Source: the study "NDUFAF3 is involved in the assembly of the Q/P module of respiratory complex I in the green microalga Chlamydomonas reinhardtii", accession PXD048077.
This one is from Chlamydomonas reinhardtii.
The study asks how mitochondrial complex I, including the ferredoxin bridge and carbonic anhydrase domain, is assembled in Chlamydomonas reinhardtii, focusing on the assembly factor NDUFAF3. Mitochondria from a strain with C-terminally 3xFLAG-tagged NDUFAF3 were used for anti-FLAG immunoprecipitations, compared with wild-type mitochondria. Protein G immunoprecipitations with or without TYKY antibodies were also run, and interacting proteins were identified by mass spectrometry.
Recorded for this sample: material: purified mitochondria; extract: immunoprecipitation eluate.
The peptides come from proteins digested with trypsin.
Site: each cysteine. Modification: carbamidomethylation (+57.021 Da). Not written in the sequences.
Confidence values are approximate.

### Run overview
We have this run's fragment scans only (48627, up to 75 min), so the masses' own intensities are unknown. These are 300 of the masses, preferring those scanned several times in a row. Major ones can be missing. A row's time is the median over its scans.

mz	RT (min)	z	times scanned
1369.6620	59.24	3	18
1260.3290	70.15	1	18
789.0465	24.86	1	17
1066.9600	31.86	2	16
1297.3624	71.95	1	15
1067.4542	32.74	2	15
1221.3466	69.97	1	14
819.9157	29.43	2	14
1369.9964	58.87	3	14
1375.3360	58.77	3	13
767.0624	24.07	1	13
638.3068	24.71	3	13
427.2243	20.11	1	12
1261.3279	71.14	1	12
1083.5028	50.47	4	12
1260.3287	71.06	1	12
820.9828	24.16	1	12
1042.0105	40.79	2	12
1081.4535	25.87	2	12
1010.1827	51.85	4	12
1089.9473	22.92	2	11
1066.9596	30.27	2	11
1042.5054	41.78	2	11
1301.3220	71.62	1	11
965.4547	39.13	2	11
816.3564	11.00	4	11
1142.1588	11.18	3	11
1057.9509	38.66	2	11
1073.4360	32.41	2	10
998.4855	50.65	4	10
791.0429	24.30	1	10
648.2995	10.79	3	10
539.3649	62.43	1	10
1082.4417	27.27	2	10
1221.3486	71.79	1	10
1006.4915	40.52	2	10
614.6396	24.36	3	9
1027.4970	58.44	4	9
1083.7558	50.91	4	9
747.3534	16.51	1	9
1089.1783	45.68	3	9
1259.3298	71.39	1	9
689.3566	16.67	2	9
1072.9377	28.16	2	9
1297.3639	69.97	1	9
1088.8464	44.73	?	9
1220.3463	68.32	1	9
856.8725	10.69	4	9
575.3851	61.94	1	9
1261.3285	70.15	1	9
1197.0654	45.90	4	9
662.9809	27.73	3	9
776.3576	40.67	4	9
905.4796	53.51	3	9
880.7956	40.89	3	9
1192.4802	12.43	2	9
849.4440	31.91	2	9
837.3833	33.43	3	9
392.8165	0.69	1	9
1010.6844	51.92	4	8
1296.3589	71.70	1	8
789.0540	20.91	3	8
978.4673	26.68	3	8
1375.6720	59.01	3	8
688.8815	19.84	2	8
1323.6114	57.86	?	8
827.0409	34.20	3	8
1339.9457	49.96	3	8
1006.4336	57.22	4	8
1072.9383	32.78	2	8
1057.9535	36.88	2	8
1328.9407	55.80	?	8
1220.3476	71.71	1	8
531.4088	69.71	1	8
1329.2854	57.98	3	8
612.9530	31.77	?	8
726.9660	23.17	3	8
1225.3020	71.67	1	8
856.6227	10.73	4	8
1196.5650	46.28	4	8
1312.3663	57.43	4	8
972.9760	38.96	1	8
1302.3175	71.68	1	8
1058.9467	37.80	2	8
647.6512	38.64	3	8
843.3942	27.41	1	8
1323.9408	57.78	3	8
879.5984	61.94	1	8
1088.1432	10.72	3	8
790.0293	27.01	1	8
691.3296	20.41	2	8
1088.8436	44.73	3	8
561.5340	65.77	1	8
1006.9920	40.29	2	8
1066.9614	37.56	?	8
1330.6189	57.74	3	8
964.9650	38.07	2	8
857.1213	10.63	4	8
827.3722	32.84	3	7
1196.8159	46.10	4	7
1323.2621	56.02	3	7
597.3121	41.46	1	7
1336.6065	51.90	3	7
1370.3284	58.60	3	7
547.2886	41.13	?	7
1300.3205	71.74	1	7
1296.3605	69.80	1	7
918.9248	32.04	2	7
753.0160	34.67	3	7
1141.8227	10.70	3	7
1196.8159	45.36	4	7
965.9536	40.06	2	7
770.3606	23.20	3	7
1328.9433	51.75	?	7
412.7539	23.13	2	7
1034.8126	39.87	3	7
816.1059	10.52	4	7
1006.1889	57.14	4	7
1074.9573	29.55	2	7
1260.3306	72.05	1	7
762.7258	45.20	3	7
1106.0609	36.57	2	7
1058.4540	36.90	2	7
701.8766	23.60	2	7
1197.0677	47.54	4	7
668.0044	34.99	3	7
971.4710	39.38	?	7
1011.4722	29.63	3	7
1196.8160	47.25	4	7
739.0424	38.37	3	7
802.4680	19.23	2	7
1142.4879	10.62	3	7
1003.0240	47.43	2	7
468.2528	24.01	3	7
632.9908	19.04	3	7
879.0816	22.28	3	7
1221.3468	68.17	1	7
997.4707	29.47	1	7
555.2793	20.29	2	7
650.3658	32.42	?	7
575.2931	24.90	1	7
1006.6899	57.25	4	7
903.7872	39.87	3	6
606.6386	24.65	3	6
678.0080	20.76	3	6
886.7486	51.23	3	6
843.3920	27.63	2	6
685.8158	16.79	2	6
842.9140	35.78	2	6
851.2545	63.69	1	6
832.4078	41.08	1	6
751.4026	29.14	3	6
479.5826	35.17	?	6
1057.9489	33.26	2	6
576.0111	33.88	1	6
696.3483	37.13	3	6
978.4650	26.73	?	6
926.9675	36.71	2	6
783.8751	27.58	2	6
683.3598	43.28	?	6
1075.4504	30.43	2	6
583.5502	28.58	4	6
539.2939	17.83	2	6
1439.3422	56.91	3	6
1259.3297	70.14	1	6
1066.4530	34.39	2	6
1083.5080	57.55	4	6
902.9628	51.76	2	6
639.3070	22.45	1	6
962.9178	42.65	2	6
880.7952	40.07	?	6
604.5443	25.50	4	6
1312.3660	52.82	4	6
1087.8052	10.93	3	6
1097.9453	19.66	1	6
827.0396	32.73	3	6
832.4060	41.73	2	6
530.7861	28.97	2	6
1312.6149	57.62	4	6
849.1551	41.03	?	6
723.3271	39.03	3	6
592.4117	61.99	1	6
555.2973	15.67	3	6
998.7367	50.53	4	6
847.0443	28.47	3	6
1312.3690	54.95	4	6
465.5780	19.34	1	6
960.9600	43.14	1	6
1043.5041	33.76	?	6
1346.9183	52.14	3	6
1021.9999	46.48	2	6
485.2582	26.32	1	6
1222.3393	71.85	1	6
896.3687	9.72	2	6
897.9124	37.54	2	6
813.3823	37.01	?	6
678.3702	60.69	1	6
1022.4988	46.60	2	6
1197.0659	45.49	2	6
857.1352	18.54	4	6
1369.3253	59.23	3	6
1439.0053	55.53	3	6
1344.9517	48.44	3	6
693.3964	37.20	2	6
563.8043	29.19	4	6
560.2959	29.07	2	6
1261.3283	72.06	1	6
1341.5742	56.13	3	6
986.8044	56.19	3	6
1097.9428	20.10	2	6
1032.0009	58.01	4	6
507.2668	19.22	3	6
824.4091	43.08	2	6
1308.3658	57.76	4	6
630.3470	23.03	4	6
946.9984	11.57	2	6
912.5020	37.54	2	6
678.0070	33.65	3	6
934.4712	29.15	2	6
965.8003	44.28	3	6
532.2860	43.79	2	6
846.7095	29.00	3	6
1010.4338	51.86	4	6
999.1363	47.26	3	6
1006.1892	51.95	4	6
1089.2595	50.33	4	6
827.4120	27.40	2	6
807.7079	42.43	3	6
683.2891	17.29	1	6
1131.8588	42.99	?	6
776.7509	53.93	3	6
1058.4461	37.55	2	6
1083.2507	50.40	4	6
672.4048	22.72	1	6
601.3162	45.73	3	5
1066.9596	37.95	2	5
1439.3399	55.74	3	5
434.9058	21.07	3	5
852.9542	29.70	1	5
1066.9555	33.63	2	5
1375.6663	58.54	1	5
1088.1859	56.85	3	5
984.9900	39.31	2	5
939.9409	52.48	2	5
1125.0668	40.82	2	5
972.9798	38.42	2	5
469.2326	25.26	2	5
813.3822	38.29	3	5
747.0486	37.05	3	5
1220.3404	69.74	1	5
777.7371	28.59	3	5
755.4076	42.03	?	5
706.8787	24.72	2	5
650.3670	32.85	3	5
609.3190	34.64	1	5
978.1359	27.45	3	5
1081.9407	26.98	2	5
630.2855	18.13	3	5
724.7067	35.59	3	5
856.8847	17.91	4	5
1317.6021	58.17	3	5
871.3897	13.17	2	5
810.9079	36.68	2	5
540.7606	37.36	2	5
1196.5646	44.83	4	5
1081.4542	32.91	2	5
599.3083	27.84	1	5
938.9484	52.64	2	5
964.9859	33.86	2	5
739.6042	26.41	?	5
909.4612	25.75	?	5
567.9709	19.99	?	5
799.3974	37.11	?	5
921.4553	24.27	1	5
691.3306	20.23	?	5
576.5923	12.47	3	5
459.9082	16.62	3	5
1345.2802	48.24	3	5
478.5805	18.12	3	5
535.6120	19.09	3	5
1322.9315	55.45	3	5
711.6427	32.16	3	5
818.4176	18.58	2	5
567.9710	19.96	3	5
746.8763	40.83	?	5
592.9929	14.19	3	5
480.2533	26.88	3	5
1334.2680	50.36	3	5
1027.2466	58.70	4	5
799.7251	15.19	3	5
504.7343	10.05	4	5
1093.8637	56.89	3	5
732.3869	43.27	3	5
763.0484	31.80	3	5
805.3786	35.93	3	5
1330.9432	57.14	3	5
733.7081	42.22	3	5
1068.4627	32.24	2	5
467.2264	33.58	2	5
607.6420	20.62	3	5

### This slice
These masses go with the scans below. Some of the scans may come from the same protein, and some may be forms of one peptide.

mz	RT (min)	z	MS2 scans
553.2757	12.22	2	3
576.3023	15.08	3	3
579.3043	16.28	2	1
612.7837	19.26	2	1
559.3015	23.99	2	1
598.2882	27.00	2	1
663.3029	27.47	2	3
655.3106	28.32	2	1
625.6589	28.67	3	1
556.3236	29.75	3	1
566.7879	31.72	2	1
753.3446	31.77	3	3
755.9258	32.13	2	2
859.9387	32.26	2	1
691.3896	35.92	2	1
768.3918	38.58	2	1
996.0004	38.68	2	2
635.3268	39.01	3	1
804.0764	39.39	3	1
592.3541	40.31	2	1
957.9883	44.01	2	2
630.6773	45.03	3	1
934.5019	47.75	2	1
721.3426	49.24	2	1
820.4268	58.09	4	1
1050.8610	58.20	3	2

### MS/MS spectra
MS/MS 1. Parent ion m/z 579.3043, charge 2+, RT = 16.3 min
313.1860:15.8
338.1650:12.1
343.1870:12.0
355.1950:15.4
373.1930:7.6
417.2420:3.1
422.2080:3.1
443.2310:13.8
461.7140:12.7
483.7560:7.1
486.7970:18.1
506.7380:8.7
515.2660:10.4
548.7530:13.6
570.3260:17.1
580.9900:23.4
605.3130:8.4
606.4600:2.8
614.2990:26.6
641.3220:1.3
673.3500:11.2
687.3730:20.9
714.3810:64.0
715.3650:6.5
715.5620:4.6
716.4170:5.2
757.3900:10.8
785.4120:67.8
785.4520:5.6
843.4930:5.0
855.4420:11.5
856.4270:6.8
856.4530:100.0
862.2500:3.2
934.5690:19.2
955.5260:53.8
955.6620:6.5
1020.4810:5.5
Fragment matches: y10 856.4530; y8 714.3810; y11 955.5260; y3-18 355.1950; b4 373.1930
Top candidate: AMVAAGAAAAEPK - 90%
Protein: Thioredoxin domain-containing protein (CHLRE_17g732850v5, A0A2K3CR47)

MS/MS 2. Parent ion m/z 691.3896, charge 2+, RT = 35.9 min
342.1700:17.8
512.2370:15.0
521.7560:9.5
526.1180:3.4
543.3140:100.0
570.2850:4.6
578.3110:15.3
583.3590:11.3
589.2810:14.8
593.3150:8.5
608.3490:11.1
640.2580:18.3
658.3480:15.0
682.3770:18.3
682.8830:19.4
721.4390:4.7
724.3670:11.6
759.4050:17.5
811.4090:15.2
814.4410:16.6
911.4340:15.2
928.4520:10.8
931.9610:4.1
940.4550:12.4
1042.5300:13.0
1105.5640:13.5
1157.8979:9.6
Fragment matches: precursor-17^2 682.8830; y8 814.4410; y11^2 578.3110; y6 658.3480; b11-17 1105.5640; y10 1042.5300; b6-17 608.3490
Top candidate: LLLNNGVDPADLK - 90%
Protein: Pyruvate dehydrogenase E1 component subunit alpha (CHLRE_07g337650v5, A0A2K3DKC3)

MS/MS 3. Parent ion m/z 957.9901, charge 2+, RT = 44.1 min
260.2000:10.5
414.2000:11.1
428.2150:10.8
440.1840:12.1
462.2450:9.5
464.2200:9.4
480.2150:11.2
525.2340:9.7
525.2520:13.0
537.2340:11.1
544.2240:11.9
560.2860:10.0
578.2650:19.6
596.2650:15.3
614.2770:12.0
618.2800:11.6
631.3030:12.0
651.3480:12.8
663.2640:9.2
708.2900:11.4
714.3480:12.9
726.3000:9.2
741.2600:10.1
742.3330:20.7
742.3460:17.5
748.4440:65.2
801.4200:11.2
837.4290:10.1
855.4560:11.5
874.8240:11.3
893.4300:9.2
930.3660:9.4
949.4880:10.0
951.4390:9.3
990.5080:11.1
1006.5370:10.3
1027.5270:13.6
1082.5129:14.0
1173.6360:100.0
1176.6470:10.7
Fragment matches: y11 1173.6360; y6 748.4440; b7 742.3330; b6-18 596.2650; a7 714.3480; y12^2 651.3480; b6 614.2770; b4 414.2000; y2 260.2000; precursor-17^2 949.4880; b5-18 525.2340
Top candidate: ELGNEAQPAGEAPMIFLK - 90%
Protein: Fumarylacetoacetase-like C-terminal domain-containing protein (CHLRE_12g549450v5, A0A2K3D692)

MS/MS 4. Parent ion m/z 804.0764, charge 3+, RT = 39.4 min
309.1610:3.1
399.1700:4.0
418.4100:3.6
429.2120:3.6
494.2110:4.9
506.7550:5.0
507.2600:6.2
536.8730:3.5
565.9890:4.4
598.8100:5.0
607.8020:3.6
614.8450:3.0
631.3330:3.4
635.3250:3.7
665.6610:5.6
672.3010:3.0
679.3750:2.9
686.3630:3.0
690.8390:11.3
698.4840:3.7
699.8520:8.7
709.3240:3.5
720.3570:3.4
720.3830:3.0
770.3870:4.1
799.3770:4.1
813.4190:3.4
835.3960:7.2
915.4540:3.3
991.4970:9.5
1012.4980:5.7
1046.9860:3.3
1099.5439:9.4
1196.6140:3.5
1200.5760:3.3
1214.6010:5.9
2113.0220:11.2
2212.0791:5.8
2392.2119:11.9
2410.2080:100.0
Fragment matches: b13-18^2 690.8390; y18 2113.0220; y17^2 991.4970; y9 1099.5439; b13^2 699.8520; y14^2 835.3960; y8^2 isotope 507.2600; b11 1214.6010; y19 2212.0791; y8 1012.4980; y10^2 598.8100; y8^2 506.7550; y20^3 770.3870; b4 429.2120; b11^2 607.8020; y10 1196.6140; y12^2 720.3570; y7 915.4540
Top candidate: TPVMAQLETKDPSPESFIYTR - 90%
Protein: EF-hand domain-containing protein (CHLRE_10g466650v5, A8I1S7)

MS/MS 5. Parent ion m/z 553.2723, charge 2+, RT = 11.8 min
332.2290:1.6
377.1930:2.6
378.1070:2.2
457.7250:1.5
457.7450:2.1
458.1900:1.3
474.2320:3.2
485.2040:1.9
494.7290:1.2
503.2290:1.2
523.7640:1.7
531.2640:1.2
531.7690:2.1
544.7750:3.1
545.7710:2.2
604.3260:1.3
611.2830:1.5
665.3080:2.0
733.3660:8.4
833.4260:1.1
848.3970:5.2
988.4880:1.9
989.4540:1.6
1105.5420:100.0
Fragment matches: precursor 1105.5420; y6 733.3660; y7 848.3970; y3 377.1930; b4-17 485.2040; y5 604.3260
Top candidate: TRDEINAMR - 90%
Protein: Pyruvate dehydrogenase E1 component subunit alpha (CHLRE_07g337650v5, A0A2K3DKC3)

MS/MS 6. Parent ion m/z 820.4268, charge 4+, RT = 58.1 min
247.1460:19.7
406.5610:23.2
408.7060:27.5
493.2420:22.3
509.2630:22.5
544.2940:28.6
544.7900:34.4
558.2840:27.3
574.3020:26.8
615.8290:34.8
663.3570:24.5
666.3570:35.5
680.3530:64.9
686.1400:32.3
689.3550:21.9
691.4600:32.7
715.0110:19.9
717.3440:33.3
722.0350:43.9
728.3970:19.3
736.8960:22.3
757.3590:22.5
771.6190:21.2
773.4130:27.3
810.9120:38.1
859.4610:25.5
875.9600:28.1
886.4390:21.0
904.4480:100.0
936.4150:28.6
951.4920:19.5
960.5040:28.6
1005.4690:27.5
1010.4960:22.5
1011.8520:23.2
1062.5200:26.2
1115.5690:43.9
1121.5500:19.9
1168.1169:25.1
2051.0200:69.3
Fragment matches: y19 2051.0200; b12^2 680.3530; y20^3 722.0350; b10 1115.5690; y15^2 810.9120; y13-17^2 717.3440; y18^2 960.5040; b10^2 558.2840; b9-17^2 493.2420; b13^2 736.8960; b2 247.1460; y18-18^2 951.4920
Top candidate: FVKDPQTEGIIMIGEIGGTAEEEAAEFIRK - 60%
Protein: Succinate--CoA ligase [ADP-forming] subunit alpha, mitochondrial (CHLRE_03g193850v5, A8IWJ8), if the peptide is right

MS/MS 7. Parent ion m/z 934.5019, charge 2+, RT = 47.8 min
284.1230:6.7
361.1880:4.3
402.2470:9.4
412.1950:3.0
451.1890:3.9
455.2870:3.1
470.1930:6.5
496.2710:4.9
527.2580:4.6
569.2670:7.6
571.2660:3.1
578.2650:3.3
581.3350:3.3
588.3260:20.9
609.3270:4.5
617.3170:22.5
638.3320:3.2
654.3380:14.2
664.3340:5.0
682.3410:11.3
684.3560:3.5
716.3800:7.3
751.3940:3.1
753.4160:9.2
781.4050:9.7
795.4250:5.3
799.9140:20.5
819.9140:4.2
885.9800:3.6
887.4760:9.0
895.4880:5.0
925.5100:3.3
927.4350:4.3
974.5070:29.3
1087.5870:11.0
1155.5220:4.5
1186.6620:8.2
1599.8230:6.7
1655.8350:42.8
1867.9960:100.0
Fragment matches: precursor 1867.9960; y15 1655.8350; y8 974.5070; y4 588.3260; y14^2 799.9140; b7 682.3410; y9 1087.5870; b8 781.4050; y3 402.2470; a8 753.4160; y7 887.4760; y10 1186.6620; int(GPE) 284.1230; b7-18 664.3340; b5 496.2710; y15-17^2 819.9140; y13^2 751.3940
Top candidate: VLGPEGEVLSEAVWQVR - 99%
Protein: Fumarylacetoacetase-like C-terminal domain-containing protein (CHLRE_12g549450v5, A0A2K3D692)

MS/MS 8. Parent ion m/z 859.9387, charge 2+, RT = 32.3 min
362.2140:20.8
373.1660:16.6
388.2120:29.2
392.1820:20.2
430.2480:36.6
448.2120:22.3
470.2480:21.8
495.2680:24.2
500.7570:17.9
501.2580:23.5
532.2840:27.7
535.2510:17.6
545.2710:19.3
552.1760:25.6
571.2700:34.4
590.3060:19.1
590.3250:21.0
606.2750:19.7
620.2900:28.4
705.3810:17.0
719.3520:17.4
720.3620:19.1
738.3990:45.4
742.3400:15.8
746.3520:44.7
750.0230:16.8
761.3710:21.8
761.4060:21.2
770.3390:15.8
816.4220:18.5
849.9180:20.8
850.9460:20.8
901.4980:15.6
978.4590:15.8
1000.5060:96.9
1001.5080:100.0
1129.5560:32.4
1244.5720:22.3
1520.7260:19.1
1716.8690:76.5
Fragment matches: y10 isotope 1001.5080; y10 1000.5060; y4 430.2480; y11 1129.5560; y12 1244.5720; b5 590.3250; b3 362.2140; precursor-18^2 850.9460; int(YLD) 392.1820; y5 545.2710; y14 1520.7260; b7 816.4220; y10^2 500.7570; b6 719.3520
Top candidate: VVYLDEPSTGLDPASR - 99%
Protein: ABC transporter domain-containing protein (CHLRE_17g721000v5, A0A2K3CQA6)

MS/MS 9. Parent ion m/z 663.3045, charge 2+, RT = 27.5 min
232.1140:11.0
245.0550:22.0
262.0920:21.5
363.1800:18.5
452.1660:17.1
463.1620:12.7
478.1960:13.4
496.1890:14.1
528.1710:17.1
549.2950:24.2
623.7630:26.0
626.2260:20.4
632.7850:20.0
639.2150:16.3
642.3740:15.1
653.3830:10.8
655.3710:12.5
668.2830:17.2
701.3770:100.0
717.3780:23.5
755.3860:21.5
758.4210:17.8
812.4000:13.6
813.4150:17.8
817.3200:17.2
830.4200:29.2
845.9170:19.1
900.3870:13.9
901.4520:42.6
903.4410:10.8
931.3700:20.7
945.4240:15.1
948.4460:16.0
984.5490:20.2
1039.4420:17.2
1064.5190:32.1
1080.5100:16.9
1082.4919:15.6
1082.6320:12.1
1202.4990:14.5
Fragment matches: y7 701.3770; y9 901.4520; y10 1064.5190; y8 830.4200; b2-17 245.0550; y3 363.1800; b9-18 945.4240; b4 496.1890; y8-18 812.4000
Top candidate: NM(ox)YAEPLGAGMR - 90%
Protein: Pyruvate dehydrogenase E1 component subunit alpha (CHLRE_07g337650v5, A0A2K3DKC3)

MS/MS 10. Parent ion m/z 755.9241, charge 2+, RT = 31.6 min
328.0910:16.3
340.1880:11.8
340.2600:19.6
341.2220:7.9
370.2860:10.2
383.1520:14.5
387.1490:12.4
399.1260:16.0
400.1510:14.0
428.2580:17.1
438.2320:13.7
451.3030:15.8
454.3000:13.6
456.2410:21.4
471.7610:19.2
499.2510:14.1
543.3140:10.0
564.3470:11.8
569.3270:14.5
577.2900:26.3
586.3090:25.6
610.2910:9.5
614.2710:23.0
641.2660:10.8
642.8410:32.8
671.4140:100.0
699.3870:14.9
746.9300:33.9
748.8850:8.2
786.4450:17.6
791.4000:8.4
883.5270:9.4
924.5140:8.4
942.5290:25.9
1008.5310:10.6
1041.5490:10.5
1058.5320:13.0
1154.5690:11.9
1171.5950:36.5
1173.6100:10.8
Fragment matches: y6 671.4140; y11 1171.5950; precursor-18^2 746.9300; y12^2 642.8410; y11-18^2 577.2900; y9 942.5290; y11^2 586.3090; b3 340.2600; y9^2 471.7610; y7 786.4450; y13^2 699.3870; b5 569.3270; b4 454.3000; int(N(deam)GVD) 387.1490; y11-17 1154.5690; b10 1008.5310; y9-18 924.5140
Top candidate: LLLNN(deam)GVDPADLKK - 99%
Protein: Pyruvate dehydrogenase E1 component subunit alpha (CHLRE_07g337650v5, A0A2K3DKC3)

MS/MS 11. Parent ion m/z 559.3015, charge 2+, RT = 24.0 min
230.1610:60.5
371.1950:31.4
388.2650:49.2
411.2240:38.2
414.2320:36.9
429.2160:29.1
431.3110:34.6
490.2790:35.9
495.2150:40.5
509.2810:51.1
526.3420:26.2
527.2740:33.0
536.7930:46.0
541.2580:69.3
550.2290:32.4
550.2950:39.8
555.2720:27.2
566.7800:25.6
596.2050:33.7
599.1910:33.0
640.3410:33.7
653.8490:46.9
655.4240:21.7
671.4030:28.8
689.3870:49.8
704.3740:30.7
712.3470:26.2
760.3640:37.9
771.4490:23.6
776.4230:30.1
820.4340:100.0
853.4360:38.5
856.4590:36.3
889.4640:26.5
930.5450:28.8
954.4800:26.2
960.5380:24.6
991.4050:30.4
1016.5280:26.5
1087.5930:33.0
Fragment matches: y7 820.4340; y6 689.3870; precursor-18^2 550.2950; y4 490.2790; b4 429.2160; y9 1016.5280
Top candidate: TPVMAQLETK - 90%
Protein: EF-hand domain-containing protein (CHLRE_10g466650v5, A8I1S7)

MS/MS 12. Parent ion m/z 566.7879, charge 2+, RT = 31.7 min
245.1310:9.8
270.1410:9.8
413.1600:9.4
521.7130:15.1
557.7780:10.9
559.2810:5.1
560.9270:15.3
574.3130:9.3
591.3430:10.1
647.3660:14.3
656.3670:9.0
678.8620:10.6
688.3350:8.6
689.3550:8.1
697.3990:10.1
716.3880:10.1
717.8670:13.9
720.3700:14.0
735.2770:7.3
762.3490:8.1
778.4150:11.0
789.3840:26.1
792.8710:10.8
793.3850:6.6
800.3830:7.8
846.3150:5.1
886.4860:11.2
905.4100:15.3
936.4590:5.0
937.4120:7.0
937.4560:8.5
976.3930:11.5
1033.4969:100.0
Fragment matches: y8 1033.4969; y6 789.3840; precursor-18^2 557.7780; y5 688.3350; b7 800.3830; y4 559.2810; y7 936.4590
Top candidate: VPFTEPEWK - 99%
Protein: EF-hand domain-containing protein (CHLRE_10g466650v5, A8I1S7)

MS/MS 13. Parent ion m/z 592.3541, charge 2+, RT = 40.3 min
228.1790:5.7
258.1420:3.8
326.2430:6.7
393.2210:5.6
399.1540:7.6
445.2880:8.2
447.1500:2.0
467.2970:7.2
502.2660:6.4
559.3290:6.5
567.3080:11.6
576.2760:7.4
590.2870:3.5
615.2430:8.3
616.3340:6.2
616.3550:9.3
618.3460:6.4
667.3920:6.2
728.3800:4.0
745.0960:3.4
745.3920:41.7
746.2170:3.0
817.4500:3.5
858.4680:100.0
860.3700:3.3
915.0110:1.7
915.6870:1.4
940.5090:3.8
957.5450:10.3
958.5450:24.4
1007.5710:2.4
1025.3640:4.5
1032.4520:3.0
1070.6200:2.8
Fragment matches: y8 858.4680; y7 745.3920; y9 957.5450; b3 326.2430; y5 559.3290; y6 616.3340; y9-17 940.5090; y10 1070.6200
Top candidate: LLVLEGDGLVR - 99%
Protein: ABC transporter domain-containing protein (CHLRE_06g265100v5, A0A2K3DMY4)

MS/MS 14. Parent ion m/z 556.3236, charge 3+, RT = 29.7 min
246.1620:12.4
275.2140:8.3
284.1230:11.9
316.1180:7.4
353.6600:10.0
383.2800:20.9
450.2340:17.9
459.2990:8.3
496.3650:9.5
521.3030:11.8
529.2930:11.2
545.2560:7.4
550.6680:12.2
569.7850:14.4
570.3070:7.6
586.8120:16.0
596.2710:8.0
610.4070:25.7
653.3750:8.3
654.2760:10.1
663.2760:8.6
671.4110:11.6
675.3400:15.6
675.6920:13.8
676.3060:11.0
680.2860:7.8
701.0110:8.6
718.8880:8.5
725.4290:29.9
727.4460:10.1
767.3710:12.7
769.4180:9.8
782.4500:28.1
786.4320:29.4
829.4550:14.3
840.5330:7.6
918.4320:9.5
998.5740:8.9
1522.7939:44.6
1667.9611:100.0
Against scan 10, this peptide measures about 156.12 Da heavier. Shared peaks include that scan's y6 and y7. Moved by the same mass: that scan's b3 to 496.3650 (b4 here), b4 to 610.4070 (b5 here), b5 to 725.4290 (b6 here).
Fragment matches: b6 725.4290; y7 786.4320; b7 782.4500; b5 610.4070; b3 383.2800; int(DPA) 284.1230; y6 671.4110; y7-17 769.4180; b4 496.3650
Top candidate: RLLLNN(deam)GVDPADLKK - 99%
Protein: Pyruvate dehydrogenase E1 component subunit alpha (CHLRE_07g337650v5, A0A2K3DKC3)

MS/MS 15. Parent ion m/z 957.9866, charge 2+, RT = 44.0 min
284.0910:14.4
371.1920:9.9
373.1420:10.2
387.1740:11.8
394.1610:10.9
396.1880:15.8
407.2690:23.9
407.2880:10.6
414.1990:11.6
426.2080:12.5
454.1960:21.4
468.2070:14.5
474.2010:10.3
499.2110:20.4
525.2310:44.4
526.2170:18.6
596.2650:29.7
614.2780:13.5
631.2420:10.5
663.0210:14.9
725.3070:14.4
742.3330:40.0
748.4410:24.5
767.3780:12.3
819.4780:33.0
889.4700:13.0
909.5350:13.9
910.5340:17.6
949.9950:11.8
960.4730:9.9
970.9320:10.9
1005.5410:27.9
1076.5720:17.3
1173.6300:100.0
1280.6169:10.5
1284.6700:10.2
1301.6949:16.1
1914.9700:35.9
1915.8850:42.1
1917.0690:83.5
Same precursor as scan 3 and at about the same time. Recurring here: that scan's b4, b6, b7, y6 and y11.
Fragment matches: y11 1173.6300; b5-18 525.2310; b7 742.3330; precursor 1914.9700; y7 819.4780; b6-18 596.2650; y9 1005.5410; y6 748.4410; y3 407.2690; b5-17 526.2170; y10 1076.5720; y12 1301.6949; b4-18 396.1880; b7-17 725.3070; b6 614.2780; b4 414.1990; y12-17 1284.6700
Top candidate: ELGNEAQPAGEAPMIFLK - 90%
Protein: Fumarylacetoacetase-like C-terminal domain-containing protein (CHLRE_12g549450v5, A0A2K3D692)

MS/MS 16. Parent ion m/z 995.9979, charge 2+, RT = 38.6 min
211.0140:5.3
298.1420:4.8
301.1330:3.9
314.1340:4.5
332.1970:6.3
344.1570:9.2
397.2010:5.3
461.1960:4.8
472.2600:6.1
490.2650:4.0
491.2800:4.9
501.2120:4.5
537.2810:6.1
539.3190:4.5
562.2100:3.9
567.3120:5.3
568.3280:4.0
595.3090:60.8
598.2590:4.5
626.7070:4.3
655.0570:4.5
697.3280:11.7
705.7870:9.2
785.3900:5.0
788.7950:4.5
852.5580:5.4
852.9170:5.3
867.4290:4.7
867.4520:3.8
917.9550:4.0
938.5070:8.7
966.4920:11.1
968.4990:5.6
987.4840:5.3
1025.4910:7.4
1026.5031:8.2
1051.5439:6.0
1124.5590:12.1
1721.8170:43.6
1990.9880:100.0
Fragment matches: precursor 1990.9880; y5 595.3090; y15 1721.8170; y10 1124.5590; int(PAEYHV) 697.3280; b9 966.4920; a9 938.5070; y9 isotope 1026.5031; y9 1025.4910; y3 397.2010; b6 567.3120; precursor-17^2 987.4840; b8 867.4290; int(DPT) 314.1340; a6 539.3190; int(PAEYH) 598.2590; int(PTYK) 490.2650; y16^2 917.9550
Top candidate: GVLPAEYHVPAFDPTYKS - 90%
Protein: Pyruvate dehydrogenase E1 component subunit alpha (CHLRE_07g337650v5, A0A2K3DKC3)

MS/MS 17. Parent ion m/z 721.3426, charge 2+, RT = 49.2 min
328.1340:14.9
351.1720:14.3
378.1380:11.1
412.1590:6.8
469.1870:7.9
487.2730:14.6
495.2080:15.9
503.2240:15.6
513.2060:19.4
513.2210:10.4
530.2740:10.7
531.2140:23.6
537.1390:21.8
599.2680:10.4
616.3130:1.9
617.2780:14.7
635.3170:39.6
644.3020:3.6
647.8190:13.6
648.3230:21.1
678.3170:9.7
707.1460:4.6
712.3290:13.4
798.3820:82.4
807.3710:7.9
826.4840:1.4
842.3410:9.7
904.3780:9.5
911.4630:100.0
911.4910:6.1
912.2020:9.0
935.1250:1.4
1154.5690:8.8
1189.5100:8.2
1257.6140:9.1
Fragment matches: y7 911.4630; y6 798.3820; y5 635.3170; b5 531.2140; y11-18^2 isotope 648.3230; b5-18 513.2060; a5 503.2240; y11-18^2 647.8190; precursor-18^2 712.3290; b8-18 904.3780; y9 1154.5690; b7 807.3710; b6 644.3020
Top candidate: EGTGWLYDIMTR - 90%
Protein: NADH dehydrogenase [ubiquinone] flavoprotein 1, mitochondrial (CHLRE_10g422600v5, A8ICJ1)

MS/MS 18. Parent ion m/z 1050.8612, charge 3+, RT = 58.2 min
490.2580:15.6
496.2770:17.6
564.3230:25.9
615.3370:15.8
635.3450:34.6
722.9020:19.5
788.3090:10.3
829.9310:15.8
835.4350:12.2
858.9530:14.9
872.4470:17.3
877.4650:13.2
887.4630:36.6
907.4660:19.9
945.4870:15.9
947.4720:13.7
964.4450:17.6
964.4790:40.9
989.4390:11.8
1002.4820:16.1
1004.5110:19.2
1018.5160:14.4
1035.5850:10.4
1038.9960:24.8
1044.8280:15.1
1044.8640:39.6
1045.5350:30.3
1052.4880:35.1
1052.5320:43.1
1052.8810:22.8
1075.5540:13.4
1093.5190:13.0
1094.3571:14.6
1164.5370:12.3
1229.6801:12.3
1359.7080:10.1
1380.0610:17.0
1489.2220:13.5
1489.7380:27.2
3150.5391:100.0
Fragment matches: y8 964.4790; precursor-18^3 1044.8640; y5 635.3450; y4 564.3230; b9 1002.4820; b15^2 829.9310; b4 490.2580; y19^2 1018.5160; b16-18^2 877.4650; y9 1093.5190; y10 1164.5370; y7 835.4350; b12 1359.7080
Top candidate: FVKDPQTEGIIMIGEIGGTAEEEAAEFIR - 90%
Protein: Succinate--CoA ligase [ADP-forming] subunit alpha, mitochondrial (CHLRE_03g193850v5, A8IWJ8)

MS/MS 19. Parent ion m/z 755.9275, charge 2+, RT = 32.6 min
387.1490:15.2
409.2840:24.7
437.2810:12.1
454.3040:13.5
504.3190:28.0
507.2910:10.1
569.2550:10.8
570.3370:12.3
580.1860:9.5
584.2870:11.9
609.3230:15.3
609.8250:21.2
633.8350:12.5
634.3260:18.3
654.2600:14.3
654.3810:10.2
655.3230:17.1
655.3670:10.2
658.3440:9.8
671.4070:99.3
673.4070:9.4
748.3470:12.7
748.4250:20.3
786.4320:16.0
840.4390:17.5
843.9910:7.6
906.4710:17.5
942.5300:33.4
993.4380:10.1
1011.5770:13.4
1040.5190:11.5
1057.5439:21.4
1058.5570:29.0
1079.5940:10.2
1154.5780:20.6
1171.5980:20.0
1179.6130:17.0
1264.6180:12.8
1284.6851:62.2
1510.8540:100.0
Same precursor as scan 10. Shared peaks include scan 10's b4, y6, y7, y9 and y11.
Fragment matches: precursor 1510.8540; y6 671.4070; y12 1284.6851; y9 942.5300; y10 1057.5439; y11-17 1154.5780; y11 1171.5980; y12-17^2 634.3260; b8 840.4390; y7 786.4320; b6-17 609.3230; int(N(deam)GVD) 387.1490; b4 454.3040; y12-18^2 633.8350; b4-17 437.2810; y10-17 1040.5190; y6-17 654.3810
Top candidate: LLLNN(deam)GVDPADLKK - 90%
Protein: Pyruvate dehydrogenase E1 component subunit alpha (CHLRE_07g337650v5, A0A2K3DKC3)

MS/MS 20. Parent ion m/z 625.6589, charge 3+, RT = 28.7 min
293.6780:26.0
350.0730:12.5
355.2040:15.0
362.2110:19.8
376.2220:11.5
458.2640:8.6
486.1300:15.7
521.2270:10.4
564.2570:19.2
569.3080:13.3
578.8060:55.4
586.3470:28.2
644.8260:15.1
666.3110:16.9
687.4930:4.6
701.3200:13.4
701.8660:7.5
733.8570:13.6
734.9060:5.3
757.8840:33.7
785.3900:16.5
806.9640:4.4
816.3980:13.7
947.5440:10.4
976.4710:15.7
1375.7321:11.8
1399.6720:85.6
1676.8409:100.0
Relative to scan 8, the neutral mass is about 156.09 Da heavier. The peaks in common include that scan's b3. Moved by the same mass, divided by the ion's charge: that scan's y4 to 586.3470 (y5 here), y10^2 to 578.8060 (y11^2 here), y14 to 1676.8409 (y15 here).
Fragment matches: y15 1676.8409; y11^2 578.8060; y5 586.3470; y5^2 293.6780; b3 362.2110; int(YLDE) 521.2270
Top candidate: VVYLDEPSTGLDPASRR - 90%
Protein: ABC transporter domain-containing protein (CHLRE_17g721000v5, A0A2K3CQA6)

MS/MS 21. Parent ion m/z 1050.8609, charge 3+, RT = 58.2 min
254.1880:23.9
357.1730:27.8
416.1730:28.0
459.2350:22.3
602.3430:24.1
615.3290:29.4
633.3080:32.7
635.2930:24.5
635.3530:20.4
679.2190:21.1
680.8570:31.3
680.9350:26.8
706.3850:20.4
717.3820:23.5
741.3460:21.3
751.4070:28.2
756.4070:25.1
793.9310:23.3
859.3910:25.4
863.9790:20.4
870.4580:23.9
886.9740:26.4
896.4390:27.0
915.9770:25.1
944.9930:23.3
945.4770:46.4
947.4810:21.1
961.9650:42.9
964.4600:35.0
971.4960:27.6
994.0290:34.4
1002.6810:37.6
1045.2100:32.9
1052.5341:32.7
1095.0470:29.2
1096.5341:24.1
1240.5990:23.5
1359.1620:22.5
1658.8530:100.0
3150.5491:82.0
Fragment matches: b15 1658.8530; b8 945.4770; y18^2 961.9650; y8 964.4600; b19^2 994.0290; y11^2 633.3080; y21-17^2 1095.0470; y17^2 896.4390; b14-18^2 756.4070; y5 635.3530; y6 706.3850
Top candidate: FVKDPQTEGIIMIGEIGGTAEEEAAEFIR - 90%
Protein: Succinate--CoA ligase [ADP-forming] subunit alpha, mitochondrial (CHLRE_03g193850v5, A8IWJ8)

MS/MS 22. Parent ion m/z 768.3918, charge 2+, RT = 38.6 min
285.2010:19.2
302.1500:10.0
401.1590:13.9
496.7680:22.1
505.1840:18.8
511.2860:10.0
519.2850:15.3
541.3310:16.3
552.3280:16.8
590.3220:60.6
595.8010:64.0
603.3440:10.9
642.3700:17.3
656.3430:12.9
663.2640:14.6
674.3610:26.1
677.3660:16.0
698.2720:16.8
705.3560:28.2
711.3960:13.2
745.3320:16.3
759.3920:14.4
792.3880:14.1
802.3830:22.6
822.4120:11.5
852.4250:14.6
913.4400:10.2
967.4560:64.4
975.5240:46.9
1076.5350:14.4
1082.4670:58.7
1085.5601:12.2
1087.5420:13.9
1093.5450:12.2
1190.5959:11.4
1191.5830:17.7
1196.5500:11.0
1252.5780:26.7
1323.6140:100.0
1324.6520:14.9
Fragment matches: y13 1323.6140; y9 967.4560; y6 590.3220; y10 1082.4670; y7 705.3560; y12 1252.5780; y5 519.2850; y8 852.4250; precursor-18^2 759.3920
Top candidate: VLAGLDDFDAGSISR - 99%
Protein: ABC transporter domain-containing protein (CHLRE_06g265100v5, A0A2K3DMY4)

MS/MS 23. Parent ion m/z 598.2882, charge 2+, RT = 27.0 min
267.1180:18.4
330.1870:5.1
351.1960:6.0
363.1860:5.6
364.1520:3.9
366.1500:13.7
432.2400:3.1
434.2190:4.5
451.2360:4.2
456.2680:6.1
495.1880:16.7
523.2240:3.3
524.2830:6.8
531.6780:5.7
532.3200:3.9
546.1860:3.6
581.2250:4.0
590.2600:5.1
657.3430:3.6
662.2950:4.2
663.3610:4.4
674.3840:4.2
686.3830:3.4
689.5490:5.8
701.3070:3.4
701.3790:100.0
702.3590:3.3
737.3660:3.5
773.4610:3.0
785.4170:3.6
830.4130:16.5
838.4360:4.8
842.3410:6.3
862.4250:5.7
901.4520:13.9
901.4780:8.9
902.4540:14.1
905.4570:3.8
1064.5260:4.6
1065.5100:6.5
Against scan 9, the neutral mass is about 130.03 Da lighter. Shared peaks include scan 9's y3, y7, y8, y9 and y10. Shifted by that mass: scan 9's b4 to 366.1500 (b3 here).
Fragment matches: y7 701.3790; a2 267.1180; b4 495.1880; y8 830.4130; y9 isotope 902.4540; y9 901.4520; b3 366.1500; y7^2 351.1960; y3 363.1860; y10 1064.5260; y4 434.2190; y9^2 451.2360; int(YAE) 364.1520
Top candidate: MYAEPLGAGMR - 99%
Protein: Pyruvate dehydrogenase E1 component subunit alpha (CHLRE_07g337650v5, A0A2K3DKC3)

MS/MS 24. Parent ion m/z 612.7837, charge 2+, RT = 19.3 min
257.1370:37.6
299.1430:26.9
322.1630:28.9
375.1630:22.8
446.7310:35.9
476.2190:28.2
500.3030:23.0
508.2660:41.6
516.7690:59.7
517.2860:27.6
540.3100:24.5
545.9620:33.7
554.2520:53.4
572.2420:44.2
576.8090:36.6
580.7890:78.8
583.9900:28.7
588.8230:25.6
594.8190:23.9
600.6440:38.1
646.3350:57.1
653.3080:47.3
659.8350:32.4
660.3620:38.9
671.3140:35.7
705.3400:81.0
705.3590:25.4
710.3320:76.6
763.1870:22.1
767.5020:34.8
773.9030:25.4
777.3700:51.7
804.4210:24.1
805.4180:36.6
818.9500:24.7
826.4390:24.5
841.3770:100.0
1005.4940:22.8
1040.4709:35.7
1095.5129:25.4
Fragment matches: y7 841.3770; y6 710.3320; y6-64 646.3350; y4 554.2520; y7-64 777.3700; y5 653.3080; b6 572.2420; b7 671.3140; y9 1040.4709; y8-18^2 476.2190
Top candidate: SPAQMGVTM(ox)MR - 55%; SPAQMGVTMM(ox)R - 40%
The site of the modification is ambiguous.
Protein: Succinate--CoA ligase [ADP-forming] subunit alpha, mitochondrial (CHLRE_03g193850v5, A8IWJ8)

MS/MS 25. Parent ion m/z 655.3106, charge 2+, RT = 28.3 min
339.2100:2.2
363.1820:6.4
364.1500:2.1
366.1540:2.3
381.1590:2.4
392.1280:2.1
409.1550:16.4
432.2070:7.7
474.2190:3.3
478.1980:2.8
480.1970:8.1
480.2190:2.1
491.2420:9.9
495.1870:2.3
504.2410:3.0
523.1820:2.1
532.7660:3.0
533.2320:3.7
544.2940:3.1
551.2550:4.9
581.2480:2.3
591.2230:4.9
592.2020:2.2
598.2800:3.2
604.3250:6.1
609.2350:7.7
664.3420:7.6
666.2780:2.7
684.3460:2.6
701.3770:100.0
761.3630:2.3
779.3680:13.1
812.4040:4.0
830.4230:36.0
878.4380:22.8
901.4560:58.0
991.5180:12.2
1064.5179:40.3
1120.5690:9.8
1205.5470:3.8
Compared with scan 9, this peptide measures about 15.99 Da lighter. Recurring here: that scan's y3, y7, y8, y9 and y10. Shifted by that mass: scan 9's b4 to 480.1970.
Fragment matches: y7 701.3770; y9 901.4560; y10 1064.5179; y8 830.4230; b3 409.1550; y5 491.2420; b4 480.1970; b5 609.2350; y3 363.1820; y6 604.3250; b5-18 591.2230; y8-18 812.4040; y5-17 474.2190; y11^2 598.2800; y10^2 532.7660; y7-17 684.3460; a3 381.1590; b5-17 592.2020; int(YAE) 364.1500; b3-17 392.1280
Top candidate: NMYAEPLGAGMR - 99%
Protein: Pyruvate dehydrogenase E1 component subunit alpha (CHLRE_07g337650v5, A0A2K3DKC3)

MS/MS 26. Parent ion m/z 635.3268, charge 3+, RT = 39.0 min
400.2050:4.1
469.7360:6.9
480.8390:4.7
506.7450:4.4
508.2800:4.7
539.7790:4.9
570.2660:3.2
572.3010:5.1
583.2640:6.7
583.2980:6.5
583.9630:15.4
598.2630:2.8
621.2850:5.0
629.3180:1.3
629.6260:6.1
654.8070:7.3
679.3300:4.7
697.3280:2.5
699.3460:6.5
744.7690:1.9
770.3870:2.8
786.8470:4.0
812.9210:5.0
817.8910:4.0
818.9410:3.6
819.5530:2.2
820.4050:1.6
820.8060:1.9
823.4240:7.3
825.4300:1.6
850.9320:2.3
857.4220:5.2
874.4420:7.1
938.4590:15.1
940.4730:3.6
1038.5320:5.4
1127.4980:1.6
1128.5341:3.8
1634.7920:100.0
Relative to scan 16, the neutral mass is about 87.02 Da lighter. Shifted by that mass, divided by the ion's charge: scan 16's y5 to 508.2800 (y4 here), y9 to 938.4590 (y8 here), y15 to 1634.7920 (y14 here), y16^2 to 874.4420 (y15^2 here).
Fragment matches: y14 1634.7920; y8 938.4590; y15^2 874.4420; y8^2 469.7360; y15^3 583.2980; y4 508.2800; y14^2 817.8910; int(PAEYH) 598.2630; y6 770.3870; precursor-18^3 629.3180
Top candidate: GVLPAEYHVPAFDPTYK - 90%
Protein: Pyruvate dehydrogenase E1 component subunit alpha (CHLRE_07g337650v5, A0A2K3DKC3)

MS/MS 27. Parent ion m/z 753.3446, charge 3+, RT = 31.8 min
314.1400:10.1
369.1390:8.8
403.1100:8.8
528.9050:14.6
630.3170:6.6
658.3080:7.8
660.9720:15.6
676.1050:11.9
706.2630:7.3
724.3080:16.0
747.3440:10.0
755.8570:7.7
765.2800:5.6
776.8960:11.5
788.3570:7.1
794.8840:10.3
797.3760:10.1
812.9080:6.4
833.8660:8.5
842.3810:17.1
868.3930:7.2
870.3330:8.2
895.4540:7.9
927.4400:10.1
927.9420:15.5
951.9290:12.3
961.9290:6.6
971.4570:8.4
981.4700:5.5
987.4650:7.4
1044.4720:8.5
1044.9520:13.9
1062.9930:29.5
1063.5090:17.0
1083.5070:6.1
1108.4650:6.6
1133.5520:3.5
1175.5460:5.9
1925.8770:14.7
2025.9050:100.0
Fragment matches: none
Top candidate: not identified

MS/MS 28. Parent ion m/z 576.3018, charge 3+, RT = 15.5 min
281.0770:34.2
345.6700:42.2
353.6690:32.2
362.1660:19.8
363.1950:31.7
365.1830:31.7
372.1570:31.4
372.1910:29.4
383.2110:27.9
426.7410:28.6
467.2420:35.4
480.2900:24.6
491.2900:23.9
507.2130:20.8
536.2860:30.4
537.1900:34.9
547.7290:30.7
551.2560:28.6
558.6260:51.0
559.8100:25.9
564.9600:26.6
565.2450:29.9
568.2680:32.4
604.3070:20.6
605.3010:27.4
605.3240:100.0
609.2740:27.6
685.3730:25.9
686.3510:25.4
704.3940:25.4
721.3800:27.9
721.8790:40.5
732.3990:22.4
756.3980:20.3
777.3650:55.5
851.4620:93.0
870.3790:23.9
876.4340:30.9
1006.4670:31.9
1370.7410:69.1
Fragment matches: y5 605.3240; y7 851.4620; b8 777.3650; b7^2 353.6690; b10-17 1006.4670; b9 876.4340; b6 609.2740; y10^2 559.8100; y12^2 685.3730; y6 704.3940; y14^2 756.3980
Top candidate: SQAAHNPAVFVDKNTK - 99%
Protein: Succinate--CoA ligase [ADP-forming] subunit alpha, mitochondrial (CHLRE_03g193850v5, A8IWJ8)

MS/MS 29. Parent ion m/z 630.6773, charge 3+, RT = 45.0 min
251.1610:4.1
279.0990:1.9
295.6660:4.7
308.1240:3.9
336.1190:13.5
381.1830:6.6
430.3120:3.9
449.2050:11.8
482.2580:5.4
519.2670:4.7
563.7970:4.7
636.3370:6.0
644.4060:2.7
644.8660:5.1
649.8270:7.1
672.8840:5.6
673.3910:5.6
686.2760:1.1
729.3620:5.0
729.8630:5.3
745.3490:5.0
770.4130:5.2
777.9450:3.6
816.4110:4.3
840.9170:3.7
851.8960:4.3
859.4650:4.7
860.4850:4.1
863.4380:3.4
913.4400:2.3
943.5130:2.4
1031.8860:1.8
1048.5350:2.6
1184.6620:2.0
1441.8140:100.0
Fragment matches: y14 1441.8140; b3 336.1190; b4 449.2050; y13^2 672.8840; y13^2 isotope 673.3910; y16^2 859.4650; a3 308.1240; y15^2 777.9450; b17-18^2 863.4380; y6 644.4060; b9 943.5130; int(DY) 279.0990
Top candidate: GDYIPGIKVDGMDVLAVK - 90%
Protein: Pyruvate dehydrogenase E1 component subunit alpha (CHLRE_07g337650v5, A0A2K3DKC3)

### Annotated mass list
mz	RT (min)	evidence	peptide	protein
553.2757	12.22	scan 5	TRDEINAMR	Pyruvate dehydrogenase E1 component subunit alpha (A0A2K3DKC3)
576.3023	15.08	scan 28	SQAAHNPAVFVDKNTK	Succinate--CoA ligase [ADP-forming] subunit alpha, mitochondrial (A8IWJ8)
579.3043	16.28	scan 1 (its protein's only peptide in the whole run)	AMVAAGAAAAEPK	Thioredoxin domain-containing protein (A0A2K3CR47) (rests on one peptide)
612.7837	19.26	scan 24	SPAQMGVTM(ox)MR (site uncertain)	Succinate--CoA ligase [ADP-forming] subunit alpha, mitochondrial (A8IWJ8)
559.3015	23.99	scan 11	TPVMAQLETK	EF-hand domain-containing protein (A8I1S7)
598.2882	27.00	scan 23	MYAEPLGAGMR	Pyruvate dehydrogenase E1 component subunit alpha (A0A2K3DKC3)
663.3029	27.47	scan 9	NM(ox)YAEPLGAGMR	Pyruvate dehydrogenase E1 component subunit alpha (A0A2K3DKC3)
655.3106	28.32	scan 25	NMYAEPLGAGMR	Pyruvate dehydrogenase E1 component subunit alpha (A0A2K3DKC3)
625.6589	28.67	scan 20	VVYLDEPSTGLDPASRR	ABC transporter domain-containing protein (A0A2K3CQA6)
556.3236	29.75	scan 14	RLLLNN(deam)GVDPADLKK	Pyruvate dehydrogenase E1 component subunit alpha (A0A2K3DKC3)
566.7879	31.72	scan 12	VPFTEPEWK	EF-hand domain-containing protein (A8I1S7)
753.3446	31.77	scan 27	no label	-
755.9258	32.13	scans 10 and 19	LLLNN(deam)GVDPADLKK	Pyruvate dehydrogenase E1 component subunit alpha (A0A2K3DKC3)
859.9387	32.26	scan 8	VVYLDEPSTGLDPASR	ABC transporter domain-containing protein (A0A2K3CQA6)
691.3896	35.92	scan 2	LLLNNGVDPADLK	Pyruvate dehydrogenase E1 component subunit alpha (A0A2K3DKC3)
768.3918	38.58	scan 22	VLAGLDDFDAGSISR	ABC transporter domain-containing protein (A0A2K3DMY4)
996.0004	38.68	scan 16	GVLPAEYHVPAFDPTYKS	Pyruvate dehydrogenase E1 component subunit alpha (A0A2K3DKC3)
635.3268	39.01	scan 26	GVLPAEYHVPAFDPTYK	Pyruvate dehydrogenase E1 component subunit alpha (A0A2K3DKC3)
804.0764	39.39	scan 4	TPVMAQLETKDPSPESFIYTR	EF-hand domain-containing protein (A8I1S7)
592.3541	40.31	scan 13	LLVLEGDGLVR	ABC transporter domain-containing protein (A0A2K3DMY4)
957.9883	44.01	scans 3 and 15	ELGNEAQPAGEAPMIFLK	Fumarylacetoacetase-like C-terminal domain-containing protein (A0A2K3D692)
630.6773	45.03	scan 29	GDYIPGIKVDGMDVLAVK	Pyruvate dehydrogenase E1 component subunit alpha (A0A2K3DKC3)
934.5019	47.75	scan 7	VLGPEGEVLSEAVWQVR	Fumarylacetoacetase-like C-terminal domain-containing protein (A0A2K3D692)
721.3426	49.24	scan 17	EGTGWLYDIMTR	NADH dehydrogenase [ubiquinone] flavoprotein 1, mitochondrial (A8ICJ1)
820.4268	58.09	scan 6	FVKDPQTEGIIMIGEIGGTAEEEAAEFIRK (uncertain)	Succinate--CoA ligase [ADP-forming] subunit alpha, mitochondrial (A8IWJ8), if the peptide is right
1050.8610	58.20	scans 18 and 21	FVKDPQTEGIIMIGEIGGTAEEEAAEFIR	Succinate--CoA ligase [ADP-forming] subunit alpha, mitochondrial (A8IWJ8)

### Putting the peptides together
- Scans 2, 5, 9, 10, 14, 16, 19, 23, 25, 26 and 29: 9 peptides of Pyruvate dehydrogenase E1 component subunit alpha (CHLRE_07g337650v5, A0A2K3DKC3). These scans cover residues 248-265, 304-312, 323-337 and 367-396 of its 396 residues.
- Scans 3, 7 and 15: 2 peptides of Fumarylacetoacetase-like C-terminal domain-containing protein (CHLRE_12g549450v5, A0A2K3D692). These scans cover residues 21-38 and 188-204 of its 209 residues.
- Scans 4, 11 and 12: 3 peptides of EF-hand domain-containing protein (CHLRE_10g466650v5, A8I1S7). These scans cover residues 8-16 and 34-54 of its 352 residues.
- Scans 8 and 20: 2 peptides of ABC transporter domain-containing protein (CHLRE_17g721000v5, A0A2K3CQA6). These scans cover residues 1183-1199 of its 1347 residues.
- Scans 13 and 22: 2 peptides of ABC transporter domain-containing protein (CHLRE_06g265100v5, A0A2K3DMY4). These scans cover residues 95-109 and 567-577 of its 741 residues.
- Scans 18, 21, 24 and 28: 3 peptides of Succinate--CoA ligase [ADP-forming] subunit alpha, mitochondrial (CHLRE_03g193850v5, A8IWJ8). These scans cover residues 28-43, 229-257 and 311-321 of its 329 residues. Scan 6 may belong here too.